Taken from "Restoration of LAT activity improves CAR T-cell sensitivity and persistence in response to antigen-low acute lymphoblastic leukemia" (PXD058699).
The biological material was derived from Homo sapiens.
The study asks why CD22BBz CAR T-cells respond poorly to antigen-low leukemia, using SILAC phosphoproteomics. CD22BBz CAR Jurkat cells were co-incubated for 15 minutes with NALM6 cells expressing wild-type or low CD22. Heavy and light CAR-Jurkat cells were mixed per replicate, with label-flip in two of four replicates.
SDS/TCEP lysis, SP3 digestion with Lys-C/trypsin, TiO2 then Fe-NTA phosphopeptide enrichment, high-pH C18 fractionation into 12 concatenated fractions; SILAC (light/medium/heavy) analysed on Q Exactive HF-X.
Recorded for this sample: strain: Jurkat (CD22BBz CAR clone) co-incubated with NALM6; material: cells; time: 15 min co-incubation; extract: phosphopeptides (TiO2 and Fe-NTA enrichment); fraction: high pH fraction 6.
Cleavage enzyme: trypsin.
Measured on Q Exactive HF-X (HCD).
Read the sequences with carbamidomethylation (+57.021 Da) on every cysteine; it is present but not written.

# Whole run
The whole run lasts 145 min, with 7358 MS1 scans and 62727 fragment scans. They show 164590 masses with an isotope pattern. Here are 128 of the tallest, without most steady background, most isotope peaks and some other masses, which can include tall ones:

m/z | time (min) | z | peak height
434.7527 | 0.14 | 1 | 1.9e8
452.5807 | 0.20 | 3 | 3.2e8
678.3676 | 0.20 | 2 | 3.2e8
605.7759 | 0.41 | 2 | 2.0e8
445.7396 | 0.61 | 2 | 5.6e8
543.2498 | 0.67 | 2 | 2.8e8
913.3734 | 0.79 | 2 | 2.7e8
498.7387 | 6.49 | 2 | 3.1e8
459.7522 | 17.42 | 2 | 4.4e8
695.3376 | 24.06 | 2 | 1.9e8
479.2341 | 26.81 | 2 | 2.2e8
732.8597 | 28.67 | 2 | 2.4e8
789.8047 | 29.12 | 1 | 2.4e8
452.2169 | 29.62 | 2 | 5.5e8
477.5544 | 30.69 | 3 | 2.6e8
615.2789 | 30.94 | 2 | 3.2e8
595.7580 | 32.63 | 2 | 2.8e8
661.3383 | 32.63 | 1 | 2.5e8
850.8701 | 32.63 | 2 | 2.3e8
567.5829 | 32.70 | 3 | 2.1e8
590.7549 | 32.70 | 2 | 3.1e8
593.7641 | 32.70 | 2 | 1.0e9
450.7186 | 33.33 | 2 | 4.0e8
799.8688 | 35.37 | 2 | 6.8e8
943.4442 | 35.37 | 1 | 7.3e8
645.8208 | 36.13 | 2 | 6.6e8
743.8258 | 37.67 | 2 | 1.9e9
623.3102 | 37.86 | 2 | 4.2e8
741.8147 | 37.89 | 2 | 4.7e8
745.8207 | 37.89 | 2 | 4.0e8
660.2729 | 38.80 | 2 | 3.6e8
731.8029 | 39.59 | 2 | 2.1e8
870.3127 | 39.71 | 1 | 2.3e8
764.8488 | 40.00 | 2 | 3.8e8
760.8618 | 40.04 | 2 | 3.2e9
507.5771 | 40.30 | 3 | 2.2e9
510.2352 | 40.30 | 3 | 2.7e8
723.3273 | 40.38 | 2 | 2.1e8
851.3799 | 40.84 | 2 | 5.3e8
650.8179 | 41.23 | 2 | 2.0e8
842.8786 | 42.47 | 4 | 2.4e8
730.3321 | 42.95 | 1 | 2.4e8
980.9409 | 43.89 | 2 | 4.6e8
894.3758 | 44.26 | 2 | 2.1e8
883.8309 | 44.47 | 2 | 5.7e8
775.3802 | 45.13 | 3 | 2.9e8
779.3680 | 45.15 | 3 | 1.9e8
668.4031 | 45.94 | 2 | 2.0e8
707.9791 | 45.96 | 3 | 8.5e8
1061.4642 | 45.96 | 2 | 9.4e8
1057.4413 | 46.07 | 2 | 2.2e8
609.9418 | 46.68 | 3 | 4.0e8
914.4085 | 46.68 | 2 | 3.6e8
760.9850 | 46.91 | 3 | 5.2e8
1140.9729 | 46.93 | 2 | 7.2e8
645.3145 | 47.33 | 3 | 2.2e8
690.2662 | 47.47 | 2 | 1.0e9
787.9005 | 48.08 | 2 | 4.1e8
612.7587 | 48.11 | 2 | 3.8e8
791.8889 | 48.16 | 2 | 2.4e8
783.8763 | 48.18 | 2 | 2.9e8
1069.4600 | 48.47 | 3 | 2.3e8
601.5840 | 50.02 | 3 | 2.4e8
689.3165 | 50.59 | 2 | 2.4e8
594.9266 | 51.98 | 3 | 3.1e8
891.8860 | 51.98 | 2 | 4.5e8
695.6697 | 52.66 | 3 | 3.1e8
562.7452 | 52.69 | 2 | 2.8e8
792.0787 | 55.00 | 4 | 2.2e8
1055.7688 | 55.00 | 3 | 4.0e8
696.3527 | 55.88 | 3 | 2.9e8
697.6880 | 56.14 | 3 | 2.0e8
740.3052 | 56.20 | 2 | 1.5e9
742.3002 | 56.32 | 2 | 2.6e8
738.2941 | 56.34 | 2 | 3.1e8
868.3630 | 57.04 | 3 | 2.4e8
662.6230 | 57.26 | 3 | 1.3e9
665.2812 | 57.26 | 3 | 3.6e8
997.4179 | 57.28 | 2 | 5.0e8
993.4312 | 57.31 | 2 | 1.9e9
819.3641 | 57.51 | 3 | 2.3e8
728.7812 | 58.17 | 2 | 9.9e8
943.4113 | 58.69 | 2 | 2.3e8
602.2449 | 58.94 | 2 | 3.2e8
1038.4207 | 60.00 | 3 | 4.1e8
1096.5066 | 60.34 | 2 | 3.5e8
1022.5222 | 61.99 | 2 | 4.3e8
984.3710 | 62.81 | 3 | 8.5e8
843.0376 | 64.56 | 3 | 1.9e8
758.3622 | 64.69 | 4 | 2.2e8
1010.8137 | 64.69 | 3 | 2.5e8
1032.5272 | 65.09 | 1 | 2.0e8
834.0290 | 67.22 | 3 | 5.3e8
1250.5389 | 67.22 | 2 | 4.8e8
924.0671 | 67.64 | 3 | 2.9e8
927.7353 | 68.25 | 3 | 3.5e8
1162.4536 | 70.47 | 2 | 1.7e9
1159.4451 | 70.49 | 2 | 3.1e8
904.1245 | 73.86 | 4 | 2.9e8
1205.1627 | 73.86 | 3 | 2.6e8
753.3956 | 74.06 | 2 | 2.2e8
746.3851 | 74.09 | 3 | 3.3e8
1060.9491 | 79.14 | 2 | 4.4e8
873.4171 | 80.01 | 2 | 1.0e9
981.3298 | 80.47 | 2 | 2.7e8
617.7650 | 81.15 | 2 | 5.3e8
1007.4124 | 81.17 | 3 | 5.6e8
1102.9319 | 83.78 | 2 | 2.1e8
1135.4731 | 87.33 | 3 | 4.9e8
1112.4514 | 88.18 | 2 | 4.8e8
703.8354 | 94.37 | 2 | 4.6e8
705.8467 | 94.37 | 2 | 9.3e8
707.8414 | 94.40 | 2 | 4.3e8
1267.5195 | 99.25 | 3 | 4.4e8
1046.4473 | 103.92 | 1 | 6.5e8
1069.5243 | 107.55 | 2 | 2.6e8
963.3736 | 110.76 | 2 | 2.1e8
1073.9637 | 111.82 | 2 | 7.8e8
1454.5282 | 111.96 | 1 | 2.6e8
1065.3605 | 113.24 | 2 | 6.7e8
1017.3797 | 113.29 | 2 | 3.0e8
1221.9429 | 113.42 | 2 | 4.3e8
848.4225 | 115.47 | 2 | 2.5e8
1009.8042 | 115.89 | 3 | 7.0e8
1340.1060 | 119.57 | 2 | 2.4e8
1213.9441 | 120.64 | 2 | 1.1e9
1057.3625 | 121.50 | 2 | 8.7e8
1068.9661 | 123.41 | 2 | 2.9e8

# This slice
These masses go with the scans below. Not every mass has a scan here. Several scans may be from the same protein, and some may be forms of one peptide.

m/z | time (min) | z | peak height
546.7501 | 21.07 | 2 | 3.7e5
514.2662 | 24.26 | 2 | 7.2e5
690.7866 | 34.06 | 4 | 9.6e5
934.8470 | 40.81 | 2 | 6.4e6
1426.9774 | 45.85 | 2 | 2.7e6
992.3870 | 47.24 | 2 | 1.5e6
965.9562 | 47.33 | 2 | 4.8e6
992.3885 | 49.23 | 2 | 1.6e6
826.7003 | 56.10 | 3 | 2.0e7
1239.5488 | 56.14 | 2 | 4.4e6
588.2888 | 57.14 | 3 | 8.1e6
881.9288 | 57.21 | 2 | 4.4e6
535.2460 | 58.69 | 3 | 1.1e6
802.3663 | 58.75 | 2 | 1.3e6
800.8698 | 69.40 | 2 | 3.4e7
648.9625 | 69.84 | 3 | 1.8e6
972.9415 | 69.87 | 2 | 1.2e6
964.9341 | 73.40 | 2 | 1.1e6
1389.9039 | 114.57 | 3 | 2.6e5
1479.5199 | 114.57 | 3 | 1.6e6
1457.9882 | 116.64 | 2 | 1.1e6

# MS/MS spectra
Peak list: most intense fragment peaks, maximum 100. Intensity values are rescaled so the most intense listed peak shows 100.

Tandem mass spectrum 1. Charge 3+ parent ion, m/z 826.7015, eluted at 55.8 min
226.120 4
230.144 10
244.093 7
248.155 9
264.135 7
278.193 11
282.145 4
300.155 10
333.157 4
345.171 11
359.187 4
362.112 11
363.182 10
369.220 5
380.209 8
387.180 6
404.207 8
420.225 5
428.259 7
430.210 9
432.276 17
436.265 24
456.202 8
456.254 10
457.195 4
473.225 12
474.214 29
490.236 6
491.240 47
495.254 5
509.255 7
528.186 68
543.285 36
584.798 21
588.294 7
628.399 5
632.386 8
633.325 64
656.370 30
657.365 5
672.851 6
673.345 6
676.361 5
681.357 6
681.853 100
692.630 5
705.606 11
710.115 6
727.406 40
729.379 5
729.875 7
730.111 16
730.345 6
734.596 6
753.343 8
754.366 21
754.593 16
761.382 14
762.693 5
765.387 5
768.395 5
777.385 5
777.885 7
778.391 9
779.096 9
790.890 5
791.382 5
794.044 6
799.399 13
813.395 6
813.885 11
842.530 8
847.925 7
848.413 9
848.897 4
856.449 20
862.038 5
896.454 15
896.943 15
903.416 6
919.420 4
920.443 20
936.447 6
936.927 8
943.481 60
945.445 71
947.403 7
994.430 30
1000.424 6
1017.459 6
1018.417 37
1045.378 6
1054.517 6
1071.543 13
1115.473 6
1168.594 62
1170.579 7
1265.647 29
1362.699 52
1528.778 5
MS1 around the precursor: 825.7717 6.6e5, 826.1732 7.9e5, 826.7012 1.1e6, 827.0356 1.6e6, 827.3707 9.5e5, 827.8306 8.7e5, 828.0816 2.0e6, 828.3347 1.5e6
What it could be:
- DK(+4)DQPPS(ph)PS(ph)PPPQSEALSSTSR(+6) (very high, 99%)
Source protein: Vacuolar fusion protein MON1 homolog B (MON1B, Q7L1V2)
Peak labels: internal-QP = 226.120; b2-H2O = 230.144; internal-DQ = 244.093; b2 = 248.155; b3-H2O = 345.171; internal-PPS(ph) = 362.112; b3 = 363.182; y3 = 369.220; internal-PPPQ = 420.225; y4 = 456.254; b4-NH3 = 474.214; b4 = 491.240; y5 = 543.285; y11^2 = 584.798; b5 = 588.294; y12^2 = 633.325; y6 = 656.370; y13-H2O^2 = 672.851; y13-NH3^2 = 673.345; y13^2 = 681.853; y7 = 727.406; b7-H3PO4 = 754.366; precursor-H3PO4^3 = 794.044; y15^2 = 813.885; y8 = 856.449; b17-H3PO4^2 = 919.420; y9 = 943.481; y18-H3PO4^2 = 945.445; y18^2 = 994.430; b9-H3PO4 = 1018.417; y10-NH3 = 1054.517; y10 = 1071.543; b10-H3PO4 = 1115.473; y11 = 1168.594; y12 = 1265.647; y13 = 1362.699; y15-H3PO4 = 1528.778

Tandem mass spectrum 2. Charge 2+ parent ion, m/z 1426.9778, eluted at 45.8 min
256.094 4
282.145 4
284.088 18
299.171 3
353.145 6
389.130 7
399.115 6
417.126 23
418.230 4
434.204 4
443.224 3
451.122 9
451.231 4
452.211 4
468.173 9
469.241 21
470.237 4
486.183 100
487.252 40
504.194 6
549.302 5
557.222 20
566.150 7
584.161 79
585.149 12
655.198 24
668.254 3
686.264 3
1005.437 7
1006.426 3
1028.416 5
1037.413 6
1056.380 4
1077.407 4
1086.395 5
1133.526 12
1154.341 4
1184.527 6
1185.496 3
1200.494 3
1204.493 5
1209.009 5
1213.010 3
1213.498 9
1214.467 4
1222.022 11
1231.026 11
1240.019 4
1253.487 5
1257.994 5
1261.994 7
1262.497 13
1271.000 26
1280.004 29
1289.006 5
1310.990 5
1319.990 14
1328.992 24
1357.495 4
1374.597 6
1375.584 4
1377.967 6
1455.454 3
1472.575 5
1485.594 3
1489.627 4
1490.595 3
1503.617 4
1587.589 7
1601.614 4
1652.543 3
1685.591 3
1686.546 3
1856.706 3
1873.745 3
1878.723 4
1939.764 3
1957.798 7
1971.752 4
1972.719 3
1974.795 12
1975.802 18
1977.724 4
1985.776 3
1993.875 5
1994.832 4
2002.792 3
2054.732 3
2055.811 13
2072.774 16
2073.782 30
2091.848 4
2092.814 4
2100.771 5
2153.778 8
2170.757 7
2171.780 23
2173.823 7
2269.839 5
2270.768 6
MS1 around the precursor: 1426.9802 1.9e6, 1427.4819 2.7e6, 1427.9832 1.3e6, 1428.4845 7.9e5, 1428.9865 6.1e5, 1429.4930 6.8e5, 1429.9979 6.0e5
What it could be: unassigned

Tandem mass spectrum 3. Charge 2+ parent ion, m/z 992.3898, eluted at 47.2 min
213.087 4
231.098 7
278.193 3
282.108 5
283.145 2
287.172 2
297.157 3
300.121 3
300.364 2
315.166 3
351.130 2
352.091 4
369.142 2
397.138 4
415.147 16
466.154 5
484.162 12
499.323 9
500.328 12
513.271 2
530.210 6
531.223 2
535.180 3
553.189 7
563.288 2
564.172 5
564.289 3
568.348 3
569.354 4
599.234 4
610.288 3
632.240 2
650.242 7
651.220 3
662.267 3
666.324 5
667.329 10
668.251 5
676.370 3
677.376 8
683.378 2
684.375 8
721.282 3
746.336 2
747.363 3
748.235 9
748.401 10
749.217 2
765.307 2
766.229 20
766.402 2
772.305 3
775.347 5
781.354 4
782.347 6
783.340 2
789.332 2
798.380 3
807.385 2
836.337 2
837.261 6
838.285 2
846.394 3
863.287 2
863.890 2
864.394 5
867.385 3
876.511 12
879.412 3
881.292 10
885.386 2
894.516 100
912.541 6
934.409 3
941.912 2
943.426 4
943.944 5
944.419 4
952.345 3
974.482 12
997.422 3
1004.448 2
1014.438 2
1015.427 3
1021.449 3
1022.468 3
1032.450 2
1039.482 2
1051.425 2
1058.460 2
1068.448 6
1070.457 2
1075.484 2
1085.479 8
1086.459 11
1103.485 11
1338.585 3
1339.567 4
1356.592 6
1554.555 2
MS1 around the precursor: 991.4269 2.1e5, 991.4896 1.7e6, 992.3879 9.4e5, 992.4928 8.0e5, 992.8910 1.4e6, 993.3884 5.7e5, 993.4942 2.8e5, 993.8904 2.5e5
What it could be:
- LGGSPTNGNSM(ox)APSS(ph)PDSDP (moderate, 70%)
- LGGSPTNGNSM(ox)APS(ph)SPDSDP (very low, 20%)
Too few site-determining ions to place the modification firmly.
Source protein: Diphosphoinositol polyphosphate phosphohydrolase 3-alpha (NUDT10, Q8NFP7) (or a close relative)
Peak labels under the best match: y2-H2O = 213.087; y2 = 231.098; a4 = 287.172; b4-H2O = 297.157; y3-H2O = 300.121; b4 = 315.166; internal-PSS(ph) = 352.091; y4-H2O = 415.147; b6 = 513.271; y5 = 530.210; internal-PSS(ph)PD = 564.172; y6-H3PO4 = 599.234; b7-NH3 = 610.288; b8-H2O = 666.324; y7-H2O = 766.229; b9-NH3 = 781.354; b9 = 798.380; y8-H2O = 863.287; b10-H2O = 867.385; y8 = 881.292; y9 = 952.345; a11 = 1004.448; b11-H2O = 1014.438; b11-NH3 = 1015.427; b11 = 1032.450; b12-CH4SO = 1039.482; a12 = 1075.484; b12-H2O = 1085.479; b12-NH3 = 1086.459; b12 = 1103.485; b15-H3PO4 = 1356.592; y15-H2O = 1554.555

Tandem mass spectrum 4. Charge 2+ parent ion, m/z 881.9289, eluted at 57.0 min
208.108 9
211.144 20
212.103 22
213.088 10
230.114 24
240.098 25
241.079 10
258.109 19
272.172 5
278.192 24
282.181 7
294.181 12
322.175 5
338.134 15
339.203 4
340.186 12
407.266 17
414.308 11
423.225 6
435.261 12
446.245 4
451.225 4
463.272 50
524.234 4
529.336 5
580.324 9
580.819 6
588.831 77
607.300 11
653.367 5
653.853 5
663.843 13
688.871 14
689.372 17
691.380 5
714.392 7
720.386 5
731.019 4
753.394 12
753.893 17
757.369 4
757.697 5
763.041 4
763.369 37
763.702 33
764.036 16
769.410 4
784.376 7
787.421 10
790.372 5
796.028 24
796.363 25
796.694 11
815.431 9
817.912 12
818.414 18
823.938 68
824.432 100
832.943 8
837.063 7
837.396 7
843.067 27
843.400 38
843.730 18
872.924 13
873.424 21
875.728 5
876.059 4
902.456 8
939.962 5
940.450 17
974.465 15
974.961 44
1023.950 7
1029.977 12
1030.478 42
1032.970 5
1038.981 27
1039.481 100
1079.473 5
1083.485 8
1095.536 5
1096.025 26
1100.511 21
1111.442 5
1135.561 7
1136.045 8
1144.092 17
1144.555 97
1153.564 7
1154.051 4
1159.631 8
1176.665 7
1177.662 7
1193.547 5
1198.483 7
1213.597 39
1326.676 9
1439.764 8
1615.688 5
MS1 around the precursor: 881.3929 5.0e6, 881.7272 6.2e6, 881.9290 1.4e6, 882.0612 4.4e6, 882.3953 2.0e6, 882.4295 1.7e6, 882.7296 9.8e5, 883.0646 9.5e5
What it could be:
- QPLLLS(ph)EDEEDTK(+4)R(+6) (very high, 99%)
Source protein: Eukaryotic translation initiation factor 3 subunit C-like protein (EIF3CL, B5ME19) (or a close relative)
Peak labels: b2-H2O = 208.108; b3-NH3 = 322.175; b3 = 339.203; y3 = 414.308; b4-NH3 = 435.261; y4 = 529.336; y10-H3PO4^2 = 607.300; y11-H3PO4^2 = 663.843; y12-H3PO4^2 = 720.386; y6-H2O = 769.410; y6 = 787.421; precursor-H3PO4^2 = 832.943; b7-H2O = 843.400; precursor-H2O^2 = 872.924; precursor-NH3^2 = 873.424; y7 = 902.456; y9-H3PO4 = 1100.511; y9 = 1198.483; y10-H3PO4 = 1213.597; y11-H3PO4 = 1326.676; y12-H3PO4 = 1439.764

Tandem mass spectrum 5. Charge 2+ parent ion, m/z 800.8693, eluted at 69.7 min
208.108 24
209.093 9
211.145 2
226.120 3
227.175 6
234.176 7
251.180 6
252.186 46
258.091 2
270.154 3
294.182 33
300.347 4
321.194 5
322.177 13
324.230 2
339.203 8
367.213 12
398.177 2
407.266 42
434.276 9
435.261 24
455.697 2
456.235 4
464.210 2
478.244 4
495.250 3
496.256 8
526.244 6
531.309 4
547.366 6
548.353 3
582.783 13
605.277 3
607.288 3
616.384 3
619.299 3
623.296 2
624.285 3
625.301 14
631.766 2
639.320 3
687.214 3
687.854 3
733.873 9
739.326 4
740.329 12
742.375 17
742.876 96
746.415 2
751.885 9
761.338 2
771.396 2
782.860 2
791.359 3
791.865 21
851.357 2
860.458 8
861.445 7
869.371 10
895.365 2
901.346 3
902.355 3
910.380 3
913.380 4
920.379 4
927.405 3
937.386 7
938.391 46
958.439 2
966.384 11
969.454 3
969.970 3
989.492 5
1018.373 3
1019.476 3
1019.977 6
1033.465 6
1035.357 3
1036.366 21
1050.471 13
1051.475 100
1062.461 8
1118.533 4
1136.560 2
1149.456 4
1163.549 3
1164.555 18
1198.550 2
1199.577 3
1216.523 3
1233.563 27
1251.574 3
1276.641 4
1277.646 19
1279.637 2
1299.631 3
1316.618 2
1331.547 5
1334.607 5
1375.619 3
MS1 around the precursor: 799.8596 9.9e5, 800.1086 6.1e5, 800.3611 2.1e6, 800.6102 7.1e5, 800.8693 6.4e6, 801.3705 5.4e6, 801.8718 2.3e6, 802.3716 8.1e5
Compared with scan 4, the neutral mass is about 162.12 Da lighter. The peaks in common include scan 4's b3. Moved by the same mass: that scan's y3 to 252.186 (y2 here), y4 to 367.213 (y3 here), y6 to 625.301 (y5 here), y7 to 740.329 (y6 here), y9 to 1036.366 (y8 here).
What it could be:
- QPLLLS(ph)EDEEDTK(+4) (very high, 99%)
Source protein: Eukaryotic translation initiation factor 3 subunit C-like protein (EIF3CL, B5ME19) (or a close relative)
Peak labels: b2-H2O = 208.108; b2-NH3 = 209.093; internal-PL = 211.145; b2 = 226.120; internal-LL = 227.175; y2-H2O = 234.176; y2 = 252.186; b3-H2O = 321.194; b3-NH3 = 322.177; internal-PLL = 324.230; b3 = 339.203; y3 = 367.213; b4-H2O = 434.276; b4-NH3 = 435.261; y4-H2O = 478.244; y4 = 496.256; y9-H3PO4^2 = 526.244; b5-H2O = 547.366; y10-H3PO4^2 = 582.783; y5-H2O = 607.288; y5 = 625.301; y10^2 = 631.766; y11-H3PO4^2 = 639.320; y12-H3PO4^2 = 687.854; y6 = 740.329; precursor-H3PO4^2 = 751.885; precursor-H2O^2 = 791.865; y7-H2O = 851.357; y7 = 869.371; y8-H3PO4 = 938.391; b8-H2O = 958.439; y8 = 1036.366; y9-H3PO4 = 1051.475; b10-H3PO4 = 1136.560; y9 = 1149.456; y10-H3PO4 = 1164.555; b10-H2O = 1216.523; b11-H3PO4 = 1251.574; y11-H3PO4 = 1277.646; b11-H2O = 1331.547; y11 = 1375.619

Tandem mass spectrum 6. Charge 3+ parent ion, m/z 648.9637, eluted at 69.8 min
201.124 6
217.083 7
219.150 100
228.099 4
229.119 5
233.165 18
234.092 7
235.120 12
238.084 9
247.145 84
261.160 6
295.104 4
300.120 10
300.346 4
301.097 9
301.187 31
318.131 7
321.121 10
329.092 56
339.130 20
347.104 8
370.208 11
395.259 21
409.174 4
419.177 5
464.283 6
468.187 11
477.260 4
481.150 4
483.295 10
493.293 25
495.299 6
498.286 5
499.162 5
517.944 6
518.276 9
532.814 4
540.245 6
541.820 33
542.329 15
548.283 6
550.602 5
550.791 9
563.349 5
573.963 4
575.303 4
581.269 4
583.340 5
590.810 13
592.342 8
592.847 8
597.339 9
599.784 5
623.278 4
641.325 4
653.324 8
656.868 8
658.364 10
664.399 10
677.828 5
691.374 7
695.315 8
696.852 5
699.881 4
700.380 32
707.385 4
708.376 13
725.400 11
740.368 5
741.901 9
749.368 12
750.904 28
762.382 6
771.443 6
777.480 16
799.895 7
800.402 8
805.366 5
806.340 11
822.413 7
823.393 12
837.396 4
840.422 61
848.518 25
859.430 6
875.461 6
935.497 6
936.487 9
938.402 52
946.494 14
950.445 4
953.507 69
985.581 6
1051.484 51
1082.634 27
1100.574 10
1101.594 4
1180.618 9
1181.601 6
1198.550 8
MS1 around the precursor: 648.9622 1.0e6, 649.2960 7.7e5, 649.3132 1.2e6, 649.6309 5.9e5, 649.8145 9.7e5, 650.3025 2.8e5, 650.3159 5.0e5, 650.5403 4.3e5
What it could be:
- EGCTSETPHALTVS(ph)PFK(+4) (high, 90%)
- EGCTSETPHALT(ph)VSPFK(+4) (very low, 10%)
Too few site-determining ions to place the modification firmly.
Source protein: Kinesin-like protein KIF13A (KIF13A, Q9H1H9)
Peak labels under the best match: internal-TSE-H2O = 300.120; internal-TSE = 318.131; b3-H2O = 329.092; b3 = 347.104; y3 = 395.259; internal-TSET = 419.177; y4-H3PO4 = 464.283; y9-H3PO4^2 = 493.293; y10-H3PO4^2 = 541.820; y5-H3PO4 = 563.349; y10^2 = 590.810; y11-H3PO4^2 = 592.342; y11-H3PO4^2 isotope = 592.847; y11^2 = 641.325; y12-H3PO4^2 = 656.868; y6-H3PO4 = 664.399; y12-H2O^2 = 696.852; y13-H3PO4^2 = 700.380; y13-H2O^2 = 740.368; y13^2 = 749.368; y14-H3PO4^2 = 750.904; y6 = 762.382; y7-H3PO4 = 777.480; y14^2 = 799.895; y14^2 isotope = 800.402; y8-H3PO4 = 848.518; y16-H3PO4^2 = 859.430; y7 = 875.461; y8 = 946.494; y9-H3PO4 = 985.581; y10-H3PO4 = 1082.634; y10 = 1180.618

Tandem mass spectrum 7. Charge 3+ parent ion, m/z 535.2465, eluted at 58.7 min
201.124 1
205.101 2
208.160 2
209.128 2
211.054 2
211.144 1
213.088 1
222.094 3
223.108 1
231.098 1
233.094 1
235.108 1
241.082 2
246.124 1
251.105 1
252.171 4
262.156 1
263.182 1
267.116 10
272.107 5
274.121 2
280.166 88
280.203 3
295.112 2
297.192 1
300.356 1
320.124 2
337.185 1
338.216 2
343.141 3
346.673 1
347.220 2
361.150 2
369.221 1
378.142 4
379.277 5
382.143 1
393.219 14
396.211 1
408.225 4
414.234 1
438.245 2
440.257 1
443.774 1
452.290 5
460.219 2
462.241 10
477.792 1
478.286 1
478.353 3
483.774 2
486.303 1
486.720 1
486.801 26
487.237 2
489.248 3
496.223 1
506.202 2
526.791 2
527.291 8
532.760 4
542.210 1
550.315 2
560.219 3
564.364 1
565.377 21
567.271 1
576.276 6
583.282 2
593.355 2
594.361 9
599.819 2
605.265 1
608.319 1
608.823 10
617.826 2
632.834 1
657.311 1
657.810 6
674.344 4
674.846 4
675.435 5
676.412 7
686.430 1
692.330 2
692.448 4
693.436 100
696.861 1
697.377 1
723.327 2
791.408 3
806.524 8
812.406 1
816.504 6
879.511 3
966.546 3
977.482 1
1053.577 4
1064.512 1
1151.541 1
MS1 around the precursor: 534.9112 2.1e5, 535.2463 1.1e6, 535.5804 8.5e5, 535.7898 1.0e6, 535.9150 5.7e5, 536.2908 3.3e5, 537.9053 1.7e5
What it could be:
- GTMYSSWVK(+4)S(ph)PDR(+6) (very high, 99%)
Source protein: Inactive histone-lysine N-methyltransferase 2E (KMT2E, Q8IZD2)
Peak labels: internal-TM-CO = 205.101; internal-PD = 213.088; internal-YS-CO = 223.108; internal-TM = 233.094; internal-YS = 251.105; internal-MY-CO = 267.116; b3-H2O = 272.107; internal-MY = 295.112; internal-SSW-H2O = 343.141; y5^2 = 346.673; y6-H3PO4^2 = 347.220; internal-SSW = 361.150; internal-MYS = 382.143; y3 = 393.219; y6^2 = 396.211; y7-H3PO4^2 = 440.257; internal-SSWV = 460.219; y4-H3PO4 = 462.241; y8-H3PO4^2 = 483.774; y7^2 = 489.248; y9-H3PO4^2 = 527.291; y8^2 = 532.760; y4-H2O = 542.210; y4 = 560.219; y9-H2O^2 = 567.271; y9^2 = 576.276; y5-H3PO4 = 594.361; y10-H3PO4^2 = 608.823; y10^2 = 657.810; y11-H3PO4^2 = 674.344; y11-H3PO4^2 isotope = 674.846; y5 = 692.330; y6-H3PO4 = 693.436; y11^2 = 723.327; y6 = 791.408; y7-H3PO4 = 879.511; y8-H3PO4 = 966.546; y7 = 977.482; y9-H3PO4 = 1053.577; y8 = 1064.512; y9 = 1151.541

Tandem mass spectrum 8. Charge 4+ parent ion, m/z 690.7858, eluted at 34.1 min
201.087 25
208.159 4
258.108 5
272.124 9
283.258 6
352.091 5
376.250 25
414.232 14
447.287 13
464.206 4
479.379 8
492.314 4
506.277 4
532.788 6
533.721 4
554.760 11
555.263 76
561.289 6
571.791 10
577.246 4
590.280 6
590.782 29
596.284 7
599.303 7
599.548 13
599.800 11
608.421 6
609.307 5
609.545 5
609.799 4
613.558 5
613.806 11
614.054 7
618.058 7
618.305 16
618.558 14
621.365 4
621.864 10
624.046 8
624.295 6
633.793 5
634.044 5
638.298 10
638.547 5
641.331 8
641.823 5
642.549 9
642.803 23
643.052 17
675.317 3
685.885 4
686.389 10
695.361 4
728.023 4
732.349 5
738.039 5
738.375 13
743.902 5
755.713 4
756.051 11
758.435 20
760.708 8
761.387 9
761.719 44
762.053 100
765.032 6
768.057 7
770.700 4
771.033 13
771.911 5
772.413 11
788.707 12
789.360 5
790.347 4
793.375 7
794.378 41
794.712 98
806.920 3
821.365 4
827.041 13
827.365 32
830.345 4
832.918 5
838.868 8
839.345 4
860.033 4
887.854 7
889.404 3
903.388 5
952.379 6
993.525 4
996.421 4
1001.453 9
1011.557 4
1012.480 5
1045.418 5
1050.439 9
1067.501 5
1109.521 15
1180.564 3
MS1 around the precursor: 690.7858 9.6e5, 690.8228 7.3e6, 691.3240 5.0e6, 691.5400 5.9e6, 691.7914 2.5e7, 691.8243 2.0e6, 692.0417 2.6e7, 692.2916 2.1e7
What it could be: unidentified

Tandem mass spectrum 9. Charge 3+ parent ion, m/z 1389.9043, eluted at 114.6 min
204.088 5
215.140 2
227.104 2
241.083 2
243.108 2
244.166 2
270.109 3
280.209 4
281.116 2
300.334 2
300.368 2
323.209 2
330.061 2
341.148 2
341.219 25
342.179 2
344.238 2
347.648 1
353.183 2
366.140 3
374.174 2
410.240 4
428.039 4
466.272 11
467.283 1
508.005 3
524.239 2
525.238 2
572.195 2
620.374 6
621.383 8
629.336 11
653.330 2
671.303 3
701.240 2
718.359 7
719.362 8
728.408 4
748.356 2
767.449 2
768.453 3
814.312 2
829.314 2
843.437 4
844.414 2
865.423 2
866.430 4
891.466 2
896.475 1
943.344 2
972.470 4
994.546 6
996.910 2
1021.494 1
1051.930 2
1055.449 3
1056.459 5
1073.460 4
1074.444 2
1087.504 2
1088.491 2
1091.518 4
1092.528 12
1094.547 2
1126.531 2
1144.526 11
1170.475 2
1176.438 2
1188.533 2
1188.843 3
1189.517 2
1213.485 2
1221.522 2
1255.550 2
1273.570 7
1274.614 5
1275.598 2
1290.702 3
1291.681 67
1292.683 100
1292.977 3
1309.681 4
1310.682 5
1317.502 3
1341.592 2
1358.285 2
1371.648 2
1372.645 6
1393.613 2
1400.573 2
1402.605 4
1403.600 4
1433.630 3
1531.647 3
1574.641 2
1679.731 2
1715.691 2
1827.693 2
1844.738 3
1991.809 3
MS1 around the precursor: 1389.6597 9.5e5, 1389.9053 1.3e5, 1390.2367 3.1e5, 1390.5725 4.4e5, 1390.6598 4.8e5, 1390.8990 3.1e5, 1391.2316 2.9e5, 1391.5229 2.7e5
What it could be:
- EIQNMDDNIDETYGVNVQFES(ph)DEEEGDEDVYGEVR(+6) (moderate, 75%)
- EIQNMDDNIDETY(ph)GVNVQFESDEEEGDEDVYGEVR(+6) (very low, 5%)
- EIQNMDDNIDET(ph)YGVNVQFESDEEEGDEDVYGEVR(+6) (very low, 5%)
Too few site-determining ions to place the modification firmly.
Source protein: U5 small nuclear ribonucleoprotein 200 kDa helicase (SNRNP200, O75643)
Peak labels under the best match: a2 = 215.140; y2 = 280.209; b3-H2O = 353.183; y4 = 466.272; y5 = 629.336; y6 = 728.408; b7-NH3 = 829.314; y7 = 843.437; b8-NH3 = 943.344; y8 = 972.470; b9-H2O = 1055.449; b9 = 1073.460; y9 = 1087.504; y10 = 1144.526; b10-H2O = 1170.475; y11-H2O = 1255.550; y11 = 1273.570; b12-H2O = 1400.573; y12 = 1402.605; y12 isotope = 1403.600; y13 = 1531.647; y15-H3PO4 = 1715.691; y16-H3PO4 = 1844.738; y17-H3PO4 = 1991.809

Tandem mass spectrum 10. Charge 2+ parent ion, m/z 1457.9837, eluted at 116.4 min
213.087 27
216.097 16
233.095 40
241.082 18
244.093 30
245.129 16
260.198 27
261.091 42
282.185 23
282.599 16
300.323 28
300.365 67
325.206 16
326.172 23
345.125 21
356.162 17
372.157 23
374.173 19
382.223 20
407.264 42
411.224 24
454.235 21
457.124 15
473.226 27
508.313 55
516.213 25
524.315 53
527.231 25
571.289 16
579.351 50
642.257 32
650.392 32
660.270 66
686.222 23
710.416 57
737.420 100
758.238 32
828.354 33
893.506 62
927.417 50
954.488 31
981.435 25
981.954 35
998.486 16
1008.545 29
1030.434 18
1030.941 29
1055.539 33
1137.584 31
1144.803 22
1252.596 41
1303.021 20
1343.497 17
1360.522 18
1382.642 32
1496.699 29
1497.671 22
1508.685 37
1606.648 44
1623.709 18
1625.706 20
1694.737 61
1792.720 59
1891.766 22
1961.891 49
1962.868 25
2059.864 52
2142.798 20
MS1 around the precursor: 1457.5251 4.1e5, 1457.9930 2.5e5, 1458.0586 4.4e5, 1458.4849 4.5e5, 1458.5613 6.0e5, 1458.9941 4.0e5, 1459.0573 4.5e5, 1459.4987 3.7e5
What it could be:
- NEEDS(ph)EGS(ph)S(ph)DEDEDEDGVSAATFLK (high, 90%)
Source protein: Eukaryotic translation initiation factor 3 subunit C-like protein (EIF3CL, B5ME19) (or a close relative)
Peak labels: a2 = 216.097; b2 = 244.093; y2 = 260.198; y3 = 407.264; y4 = 508.313; y5 = 579.351; y6 = 650.392; b6-H3PO4 = 686.222; y7 = 737.420; y9 = 893.506; y10 = 1008.545; y11 = 1137.584; y12 = 1252.596; y14 = 1496.699; y15 = 1625.706

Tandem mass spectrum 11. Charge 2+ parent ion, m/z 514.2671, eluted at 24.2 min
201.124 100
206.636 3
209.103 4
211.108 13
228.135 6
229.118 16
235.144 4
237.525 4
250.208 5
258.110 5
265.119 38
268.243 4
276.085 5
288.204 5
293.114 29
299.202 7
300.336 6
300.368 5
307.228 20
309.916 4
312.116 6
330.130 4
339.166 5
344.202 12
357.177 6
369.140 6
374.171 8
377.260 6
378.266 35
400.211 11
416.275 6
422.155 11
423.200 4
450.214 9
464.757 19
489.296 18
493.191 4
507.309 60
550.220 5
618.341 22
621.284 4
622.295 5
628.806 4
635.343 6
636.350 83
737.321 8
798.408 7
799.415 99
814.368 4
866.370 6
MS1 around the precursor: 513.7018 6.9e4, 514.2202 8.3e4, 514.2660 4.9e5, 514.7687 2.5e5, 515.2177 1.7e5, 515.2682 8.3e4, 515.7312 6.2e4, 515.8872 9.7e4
What it could be:
- EVYEEAGVK(+4) (very high, 99%)
Source protein: Diphosphoinositol polyphosphate phosphohydrolase 3-alpha (NUDT10, Q8NFP7) (or a close relative)
Peak labels: a2 = 201.124; b2-H2O = 211.108; internal-AGV = 228.135; b2 = 229.118; y2 = 250.208; internal-EAG = 258.110; internal-YE-CO = 265.119; internal-YE = 293.114; y3 = 307.228; internal-EEA = 330.130; internal-EAGV = 357.177; b3-H2O = 374.171; y4 = 378.266; y7^2 = 400.211; internal-YEE = 422.155; y5-H2O = 489.296; internal-YEEA = 493.191; y5 = 507.309; y6-H2O = 618.341; y6 = 636.350; y7 = 799.415

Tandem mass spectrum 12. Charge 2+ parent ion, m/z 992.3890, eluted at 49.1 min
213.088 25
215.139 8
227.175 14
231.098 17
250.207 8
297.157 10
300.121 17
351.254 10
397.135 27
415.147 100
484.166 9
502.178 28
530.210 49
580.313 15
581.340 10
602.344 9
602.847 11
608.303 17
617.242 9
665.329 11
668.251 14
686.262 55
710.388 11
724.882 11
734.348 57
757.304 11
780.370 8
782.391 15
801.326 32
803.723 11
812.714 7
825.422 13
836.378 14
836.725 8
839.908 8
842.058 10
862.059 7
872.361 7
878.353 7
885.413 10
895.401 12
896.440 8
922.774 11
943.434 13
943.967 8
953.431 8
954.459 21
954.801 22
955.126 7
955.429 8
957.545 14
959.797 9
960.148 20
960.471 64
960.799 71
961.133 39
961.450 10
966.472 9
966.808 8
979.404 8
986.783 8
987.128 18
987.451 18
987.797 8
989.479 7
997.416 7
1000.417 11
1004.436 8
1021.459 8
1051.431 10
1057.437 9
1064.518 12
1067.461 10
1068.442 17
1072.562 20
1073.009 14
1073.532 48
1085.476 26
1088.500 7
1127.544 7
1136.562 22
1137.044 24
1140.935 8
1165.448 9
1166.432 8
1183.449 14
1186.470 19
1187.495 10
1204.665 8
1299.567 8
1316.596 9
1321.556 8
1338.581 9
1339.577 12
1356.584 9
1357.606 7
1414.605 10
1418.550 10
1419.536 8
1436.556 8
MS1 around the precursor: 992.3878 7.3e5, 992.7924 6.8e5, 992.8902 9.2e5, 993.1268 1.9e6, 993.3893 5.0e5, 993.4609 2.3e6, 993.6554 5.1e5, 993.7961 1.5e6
What it could be:
- LGGS(ph)PTNGNSM(ox)APSSPDSDP (moderate, 70%)
- LGGSPT(ph)NGNSM(ox)APSSPDSDP (very low, 10%)
- LGGSPTNGNS(ph)M(ox)APSSPDSDP (very low, 10%)
Too few site-determining ions to place the modification firmly.
Source protein: Diphosphoinositol polyphosphate phosphohydrolase 3-alpha (NUDT10, Q8NFP7) (or a close relative)
Peak labels under the best match: y2-H2O = 213.088; y2 = 231.098; b4-H3PO4 = 297.157; y3-H2O = 300.121; y4-H2O = 415.147; y5 = 530.210; y6 = 617.242; y7-H2O = 686.262; b9-H3PO4 = 780.370; y8 = 801.326; y9 = 872.361; b12-H3PO4 = 1085.476; b12 = 1183.449; b15-H3PO4 = 1356.584; b15-H2O = 1436.556

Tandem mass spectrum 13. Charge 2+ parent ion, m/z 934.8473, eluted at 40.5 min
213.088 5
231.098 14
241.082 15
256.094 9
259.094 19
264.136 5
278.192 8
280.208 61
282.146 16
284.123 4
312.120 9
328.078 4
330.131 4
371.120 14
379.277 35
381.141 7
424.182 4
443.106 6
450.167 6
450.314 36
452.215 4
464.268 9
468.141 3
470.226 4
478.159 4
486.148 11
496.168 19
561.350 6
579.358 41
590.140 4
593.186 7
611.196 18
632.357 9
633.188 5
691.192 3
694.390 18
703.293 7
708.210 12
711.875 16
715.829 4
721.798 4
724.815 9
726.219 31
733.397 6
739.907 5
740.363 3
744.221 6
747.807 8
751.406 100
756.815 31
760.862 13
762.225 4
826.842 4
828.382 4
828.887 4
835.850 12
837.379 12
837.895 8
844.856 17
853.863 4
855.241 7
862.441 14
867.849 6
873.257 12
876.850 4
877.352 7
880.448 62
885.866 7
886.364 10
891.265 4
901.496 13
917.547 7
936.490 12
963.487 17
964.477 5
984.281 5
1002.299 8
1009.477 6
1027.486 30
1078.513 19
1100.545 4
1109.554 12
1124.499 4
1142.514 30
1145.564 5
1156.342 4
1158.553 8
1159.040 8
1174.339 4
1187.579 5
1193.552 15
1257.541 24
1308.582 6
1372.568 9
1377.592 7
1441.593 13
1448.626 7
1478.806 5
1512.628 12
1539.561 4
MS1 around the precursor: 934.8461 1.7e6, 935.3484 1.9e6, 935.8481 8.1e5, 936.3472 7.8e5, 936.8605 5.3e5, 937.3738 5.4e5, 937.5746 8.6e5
What it could be:
- EEAS(ph)DDDM(ox)EGDEAVVR(+6) (very high, 99%)
Source protein: U5 small nuclear ribonucleoprotein 200 kDa helicase (SNRNP200, O75643)
Peak labels: a2 = 231.098; b2-H2O = 241.082; b2 = 259.094; y2 = 280.208; b3-H2O = 312.120; b3 = 330.131; y3 = 379.277; y4 = 450.314; y5-H2O = 561.350; y5 = 579.358; y6 = 694.390; y7-H2O = 733.397; y7 = 751.406; y14-H3PO4^2 = 756.815; y8-H2O = 862.441; y8 = 880.448; precursor-H3PO4^2 = 885.866; precursor-H3PO4^2 isotope = 886.364; b8-H3PO4 = 891.265; y9-CH4SO = 963.487; y9-H2O = 1009.477; y9 = 1027.486; y10-CH4SO = 1078.513; y10-H2O = 1124.499; y10 = 1142.514; y11 = 1257.541; y12 = 1372.568; y13-H3PO4 = 1441.593; y14-H3PO4 = 1512.628; y13 = 1539.561

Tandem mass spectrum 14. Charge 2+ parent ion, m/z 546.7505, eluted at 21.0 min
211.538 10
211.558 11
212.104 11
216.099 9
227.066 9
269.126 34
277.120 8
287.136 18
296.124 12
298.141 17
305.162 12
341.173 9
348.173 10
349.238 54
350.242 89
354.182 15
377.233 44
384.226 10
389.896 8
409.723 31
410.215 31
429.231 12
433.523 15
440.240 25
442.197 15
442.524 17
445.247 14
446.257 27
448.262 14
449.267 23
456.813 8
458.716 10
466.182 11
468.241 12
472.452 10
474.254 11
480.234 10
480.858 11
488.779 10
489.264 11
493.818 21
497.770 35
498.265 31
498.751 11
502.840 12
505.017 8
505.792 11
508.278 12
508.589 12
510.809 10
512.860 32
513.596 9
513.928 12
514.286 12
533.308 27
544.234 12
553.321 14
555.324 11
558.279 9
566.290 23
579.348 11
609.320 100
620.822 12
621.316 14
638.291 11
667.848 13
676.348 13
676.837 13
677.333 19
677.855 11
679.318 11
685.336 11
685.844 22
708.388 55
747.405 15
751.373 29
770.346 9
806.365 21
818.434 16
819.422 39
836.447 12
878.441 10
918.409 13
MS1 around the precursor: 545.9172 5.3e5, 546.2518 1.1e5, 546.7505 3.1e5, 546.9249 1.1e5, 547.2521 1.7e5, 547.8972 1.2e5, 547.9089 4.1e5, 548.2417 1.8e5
What it could be:
- GTQVYS(ph)PEK(+4) (very high, 99%)
Source protein: U5 small nuclear ribonucleoprotein 200 kDa helicase (SNRNP200, O75643)
Peak labels: b3-H2O = 269.126; b3 = 287.136; y5-H3PO4^2 = 305.162; y3 = 377.233; y4-H3PO4 = 446.257; y7-H2O^2 = 458.716; precursor-H3PO4^2 = 497.770; y4 = 544.234; y5-H3PO4 = 609.320; y6-H3PO4 = 708.388; y6 = 806.365; y7-H3PO4 = 836.447

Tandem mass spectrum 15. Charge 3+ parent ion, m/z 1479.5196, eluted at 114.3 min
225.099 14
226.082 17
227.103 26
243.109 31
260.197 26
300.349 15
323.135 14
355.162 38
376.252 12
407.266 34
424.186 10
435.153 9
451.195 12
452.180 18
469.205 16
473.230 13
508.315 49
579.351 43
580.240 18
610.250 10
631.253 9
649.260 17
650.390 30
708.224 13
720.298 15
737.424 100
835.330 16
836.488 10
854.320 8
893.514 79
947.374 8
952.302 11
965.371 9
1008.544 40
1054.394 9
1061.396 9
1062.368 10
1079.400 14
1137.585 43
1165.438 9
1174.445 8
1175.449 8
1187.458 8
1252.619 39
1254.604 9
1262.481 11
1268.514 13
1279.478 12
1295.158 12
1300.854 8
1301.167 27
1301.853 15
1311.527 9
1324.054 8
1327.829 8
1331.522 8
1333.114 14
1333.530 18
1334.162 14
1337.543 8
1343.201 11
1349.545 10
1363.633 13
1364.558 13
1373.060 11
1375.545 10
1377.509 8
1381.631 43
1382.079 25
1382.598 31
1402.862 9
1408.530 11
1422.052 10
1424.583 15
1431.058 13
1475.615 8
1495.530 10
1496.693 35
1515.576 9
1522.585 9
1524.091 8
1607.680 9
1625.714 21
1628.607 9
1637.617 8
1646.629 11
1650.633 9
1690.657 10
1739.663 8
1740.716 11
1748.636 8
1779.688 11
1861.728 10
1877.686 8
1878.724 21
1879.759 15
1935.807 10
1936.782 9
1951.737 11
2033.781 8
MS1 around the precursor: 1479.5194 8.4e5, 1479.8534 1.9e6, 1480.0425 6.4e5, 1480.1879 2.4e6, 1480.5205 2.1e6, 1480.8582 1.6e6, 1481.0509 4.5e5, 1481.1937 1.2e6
Against scan 10, the neutral mass is about 1521.58 Da heavier. Recurring here: that scan's y6, y7, y9, y10, y11, y12, y14 and y15.
What it could be:
- QNPEQS(ph)ADEDAEKNEEDS(ph)EGS(ph)S(ph)DEDEDEDGVSAATFLK (high, 95%)
Source protein: Eukaryotic translation initiation factor 3 subunit C-like protein (EIF3CL, B5ME19) (or a close relative)
Peak labels: b2-H2O = 225.099; b2-NH3 = 226.082; internal-PE = 227.103; b2 = 243.109; y2 = 260.197; b3-NH3 = 323.135; internal-PEQ = 355.162; y3 = 407.266; b4-H2O = 451.195; b4-NH3 = 452.180; b4 = 469.205; y4 = 508.315; y5 = 579.351; b5-NH3 = 580.240; y6 = 650.390; internal-PEQS(ph)AD = 708.224; y7 = 737.424; y8 = 836.488; y9 = 893.514; y10 = 1008.544; y11 = 1137.585; y21-H3PO4^2 = 1165.438; y12 = 1252.619; y13-H2O = 1363.633; y13 = 1381.631; b13-H3PO4 = 1424.583; y14 = 1496.693; b13 = 1522.585; y15 = 1625.714; b15-NH3 = 1748.636; b16-NH3 = 1877.686; y19-H3PO4 = 2033.781

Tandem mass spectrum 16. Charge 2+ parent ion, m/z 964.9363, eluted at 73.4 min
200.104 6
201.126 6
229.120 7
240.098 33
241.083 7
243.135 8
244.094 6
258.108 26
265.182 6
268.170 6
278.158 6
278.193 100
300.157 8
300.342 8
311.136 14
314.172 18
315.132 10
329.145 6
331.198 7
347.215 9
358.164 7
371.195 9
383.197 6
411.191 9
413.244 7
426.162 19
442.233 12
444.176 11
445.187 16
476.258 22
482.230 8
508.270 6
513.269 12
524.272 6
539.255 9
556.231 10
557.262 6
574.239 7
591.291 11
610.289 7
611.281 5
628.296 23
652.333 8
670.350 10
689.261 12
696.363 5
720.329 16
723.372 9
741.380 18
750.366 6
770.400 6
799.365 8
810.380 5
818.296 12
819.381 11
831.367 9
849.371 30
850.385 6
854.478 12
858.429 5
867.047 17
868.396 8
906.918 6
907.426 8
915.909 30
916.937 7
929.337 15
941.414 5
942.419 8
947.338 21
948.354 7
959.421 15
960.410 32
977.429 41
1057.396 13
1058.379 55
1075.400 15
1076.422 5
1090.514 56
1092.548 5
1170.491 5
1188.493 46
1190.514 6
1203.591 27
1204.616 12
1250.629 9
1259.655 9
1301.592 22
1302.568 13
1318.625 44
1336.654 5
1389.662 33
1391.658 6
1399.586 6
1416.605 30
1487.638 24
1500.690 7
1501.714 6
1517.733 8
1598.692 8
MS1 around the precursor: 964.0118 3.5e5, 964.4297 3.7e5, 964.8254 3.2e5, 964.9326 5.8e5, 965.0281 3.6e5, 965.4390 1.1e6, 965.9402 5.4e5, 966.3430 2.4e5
What it could be:
- AIEQADLLQEEDES(ph)PR(+6) (very high, 99%)
Source protein: AP-1 complex subunit sigma-1A (AP1S1, P61966)
Peak labels: internal-QA = 200.104; internal-DL-CO = 201.126; internal-DL = 229.120; internal-EQ-H2O = 240.098; internal-IE = 243.135; internal-EQ = 258.108; y2 = 278.193; internal-ADL = 300.157; internal-EQA-H2O = 311.136; b3 = 314.172; internal-QAD = 315.132; internal-EQA = 329.145; y3-H3PO4 = 347.215; internal-IEQ = 371.195; internal-ADLL = 413.244; b4 = 442.233; internal-EQAD = 444.176; y3 = 445.187; y4-H3PO4 = 476.258; b5 = 513.269; y4-H2O = 556.231; y4 = 574.239; y5-H3PO4 = 591.291; b6-H2O = 610.289; b6 = 628.296; y5 = 689.261; y6-H3PO4 = 720.329; b7-H2O = 723.372; b7 = 741.380; y6 = 818.296; y7-H3PO4 = 849.371; b8 = 854.478; y7-H2O = 929.337; y7 = 947.338; y8-H3PO4 = 977.429; y8-H2O = 1057.396; y8-NH3 = 1058.379; y8 = 1075.400; y9-H3PO4 = 1090.514; y9-H2O = 1170.491; y9 = 1188.493; y10-H3PO4 = 1203.591; y10 = 1301.592; y11-H3PO4 = 1318.625; y12-H3PO4 = 1389.662; y11-NH3 = 1399.586; y11 = 1416.605; y12 = 1487.638; y13-H3PO4 = 1517.733; y13-NH3 = 1598.692

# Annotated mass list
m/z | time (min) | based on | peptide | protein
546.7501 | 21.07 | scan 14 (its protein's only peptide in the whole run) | GTQVYS(ph)PEK(+4) | SNRNP200 (rests on one peptide)
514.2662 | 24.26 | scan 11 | EVYEEAGVK(+4) | NUDT10 (or a close relative)
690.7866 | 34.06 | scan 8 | not assigned | -
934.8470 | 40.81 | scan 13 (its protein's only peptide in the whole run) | EEAS(ph)DDDM(ox)EGDEAVVR(+6) | SNRNP200 (rests on one peptide)
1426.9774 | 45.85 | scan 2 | not assigned | -
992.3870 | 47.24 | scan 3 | LGGSPTNGNSM(ox)APSS(ph)PDSDP (site uncertain) | NUDT10 (or a close relative)
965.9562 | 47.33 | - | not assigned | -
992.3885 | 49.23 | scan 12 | LGGS(ph)PTNGNSM(ox)APSSPDSDP (site uncertain) | NUDT10 (or a close relative)
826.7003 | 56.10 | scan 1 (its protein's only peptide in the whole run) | DK(+4)DQPPS(ph)PS(ph)PPPQSEALSSTSR(+6) | MON1B (rests on one peptide)
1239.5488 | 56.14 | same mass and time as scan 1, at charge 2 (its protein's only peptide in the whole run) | DK(+4)DQPPS(ph)PS(ph)PPPQSEALSSTSR(+6) | MON1B (rests on one peptide)
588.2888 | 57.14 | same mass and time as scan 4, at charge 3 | QPLLLS(ph)EDEEDTK(+4)R(+6) | EIF3CL (or a close relative)
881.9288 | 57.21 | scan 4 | QPLLLS(ph)EDEEDTK(+4)R(+6) | EIF3CL (or a close relative)
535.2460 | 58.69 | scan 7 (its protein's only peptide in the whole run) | GTMYSSWVK(+4)S(ph)PDR(+6) | KMT2E (rests on one peptide)
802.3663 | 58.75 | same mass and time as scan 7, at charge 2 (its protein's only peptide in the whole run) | GTMYSSWVK(+4)S(ph)PDR(+6) | KMT2E (rests on one peptide)
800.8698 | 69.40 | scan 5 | QPLLLS(ph)EDEEDTK(+4) | EIF3CL (or a close relative)
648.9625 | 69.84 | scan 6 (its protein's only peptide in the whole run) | EGCTSETPHALTVS(ph)PFK(+4) (site uncertain) | KIF13A (rests on one peptide)
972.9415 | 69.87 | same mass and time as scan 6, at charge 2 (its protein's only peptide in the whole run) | EGCTSETPHALTVS(ph)PFK(+4) (site uncertain) | KIF13A (rests on one peptide)
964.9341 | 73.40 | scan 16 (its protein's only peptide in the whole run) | AIEQADLLQEEDES(ph)PR(+6) | AP1S1 (rests on one peptide)
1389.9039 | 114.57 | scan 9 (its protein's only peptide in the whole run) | EIQNMDDNIDETYGVNVQFES(ph)DEEEGDEDVYGEVR(+6) (site uncertain) | SNRNP200 (rests on one peptide)
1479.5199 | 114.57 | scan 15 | QNPEQS(ph)ADEDAEKNEEDS(ph)EGS(ph)S(ph)DEDEDEDGVSAATFLK | EIF3CL (or a close relative)
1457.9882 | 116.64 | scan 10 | NEEDS(ph)EGS(ph)S(ph)DEDEDEDGVSAATFLK | EIF3CL (or a close relative)

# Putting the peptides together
- Scans 3, 11 and 12: 2 peptides of Diphosphoinositol polyphosphate phosphohydrolase 3-alpha (NUDT10, Q8NFP7). These scans cover residues 65-73 and 145-164 of its 164 residues. Each could also come from a close relative.
- Scans 4, 5, 10 and 15: 4 peptides of Eukaryotic translation initiation factor 3 subunit C-like protein (EIF3CL, B5ME19). These scans cover residues 34-47 and 161-198 of its 914 residues. Each could also come from a close relative.
- Scans 9, 13 and 14: 3 peptides of U5 small nuclear ribonucleoprotein 200 kDa helicase (SNRNP200, O75643). These scans cover residues 187-237 and 830-838 of its 2136 residues.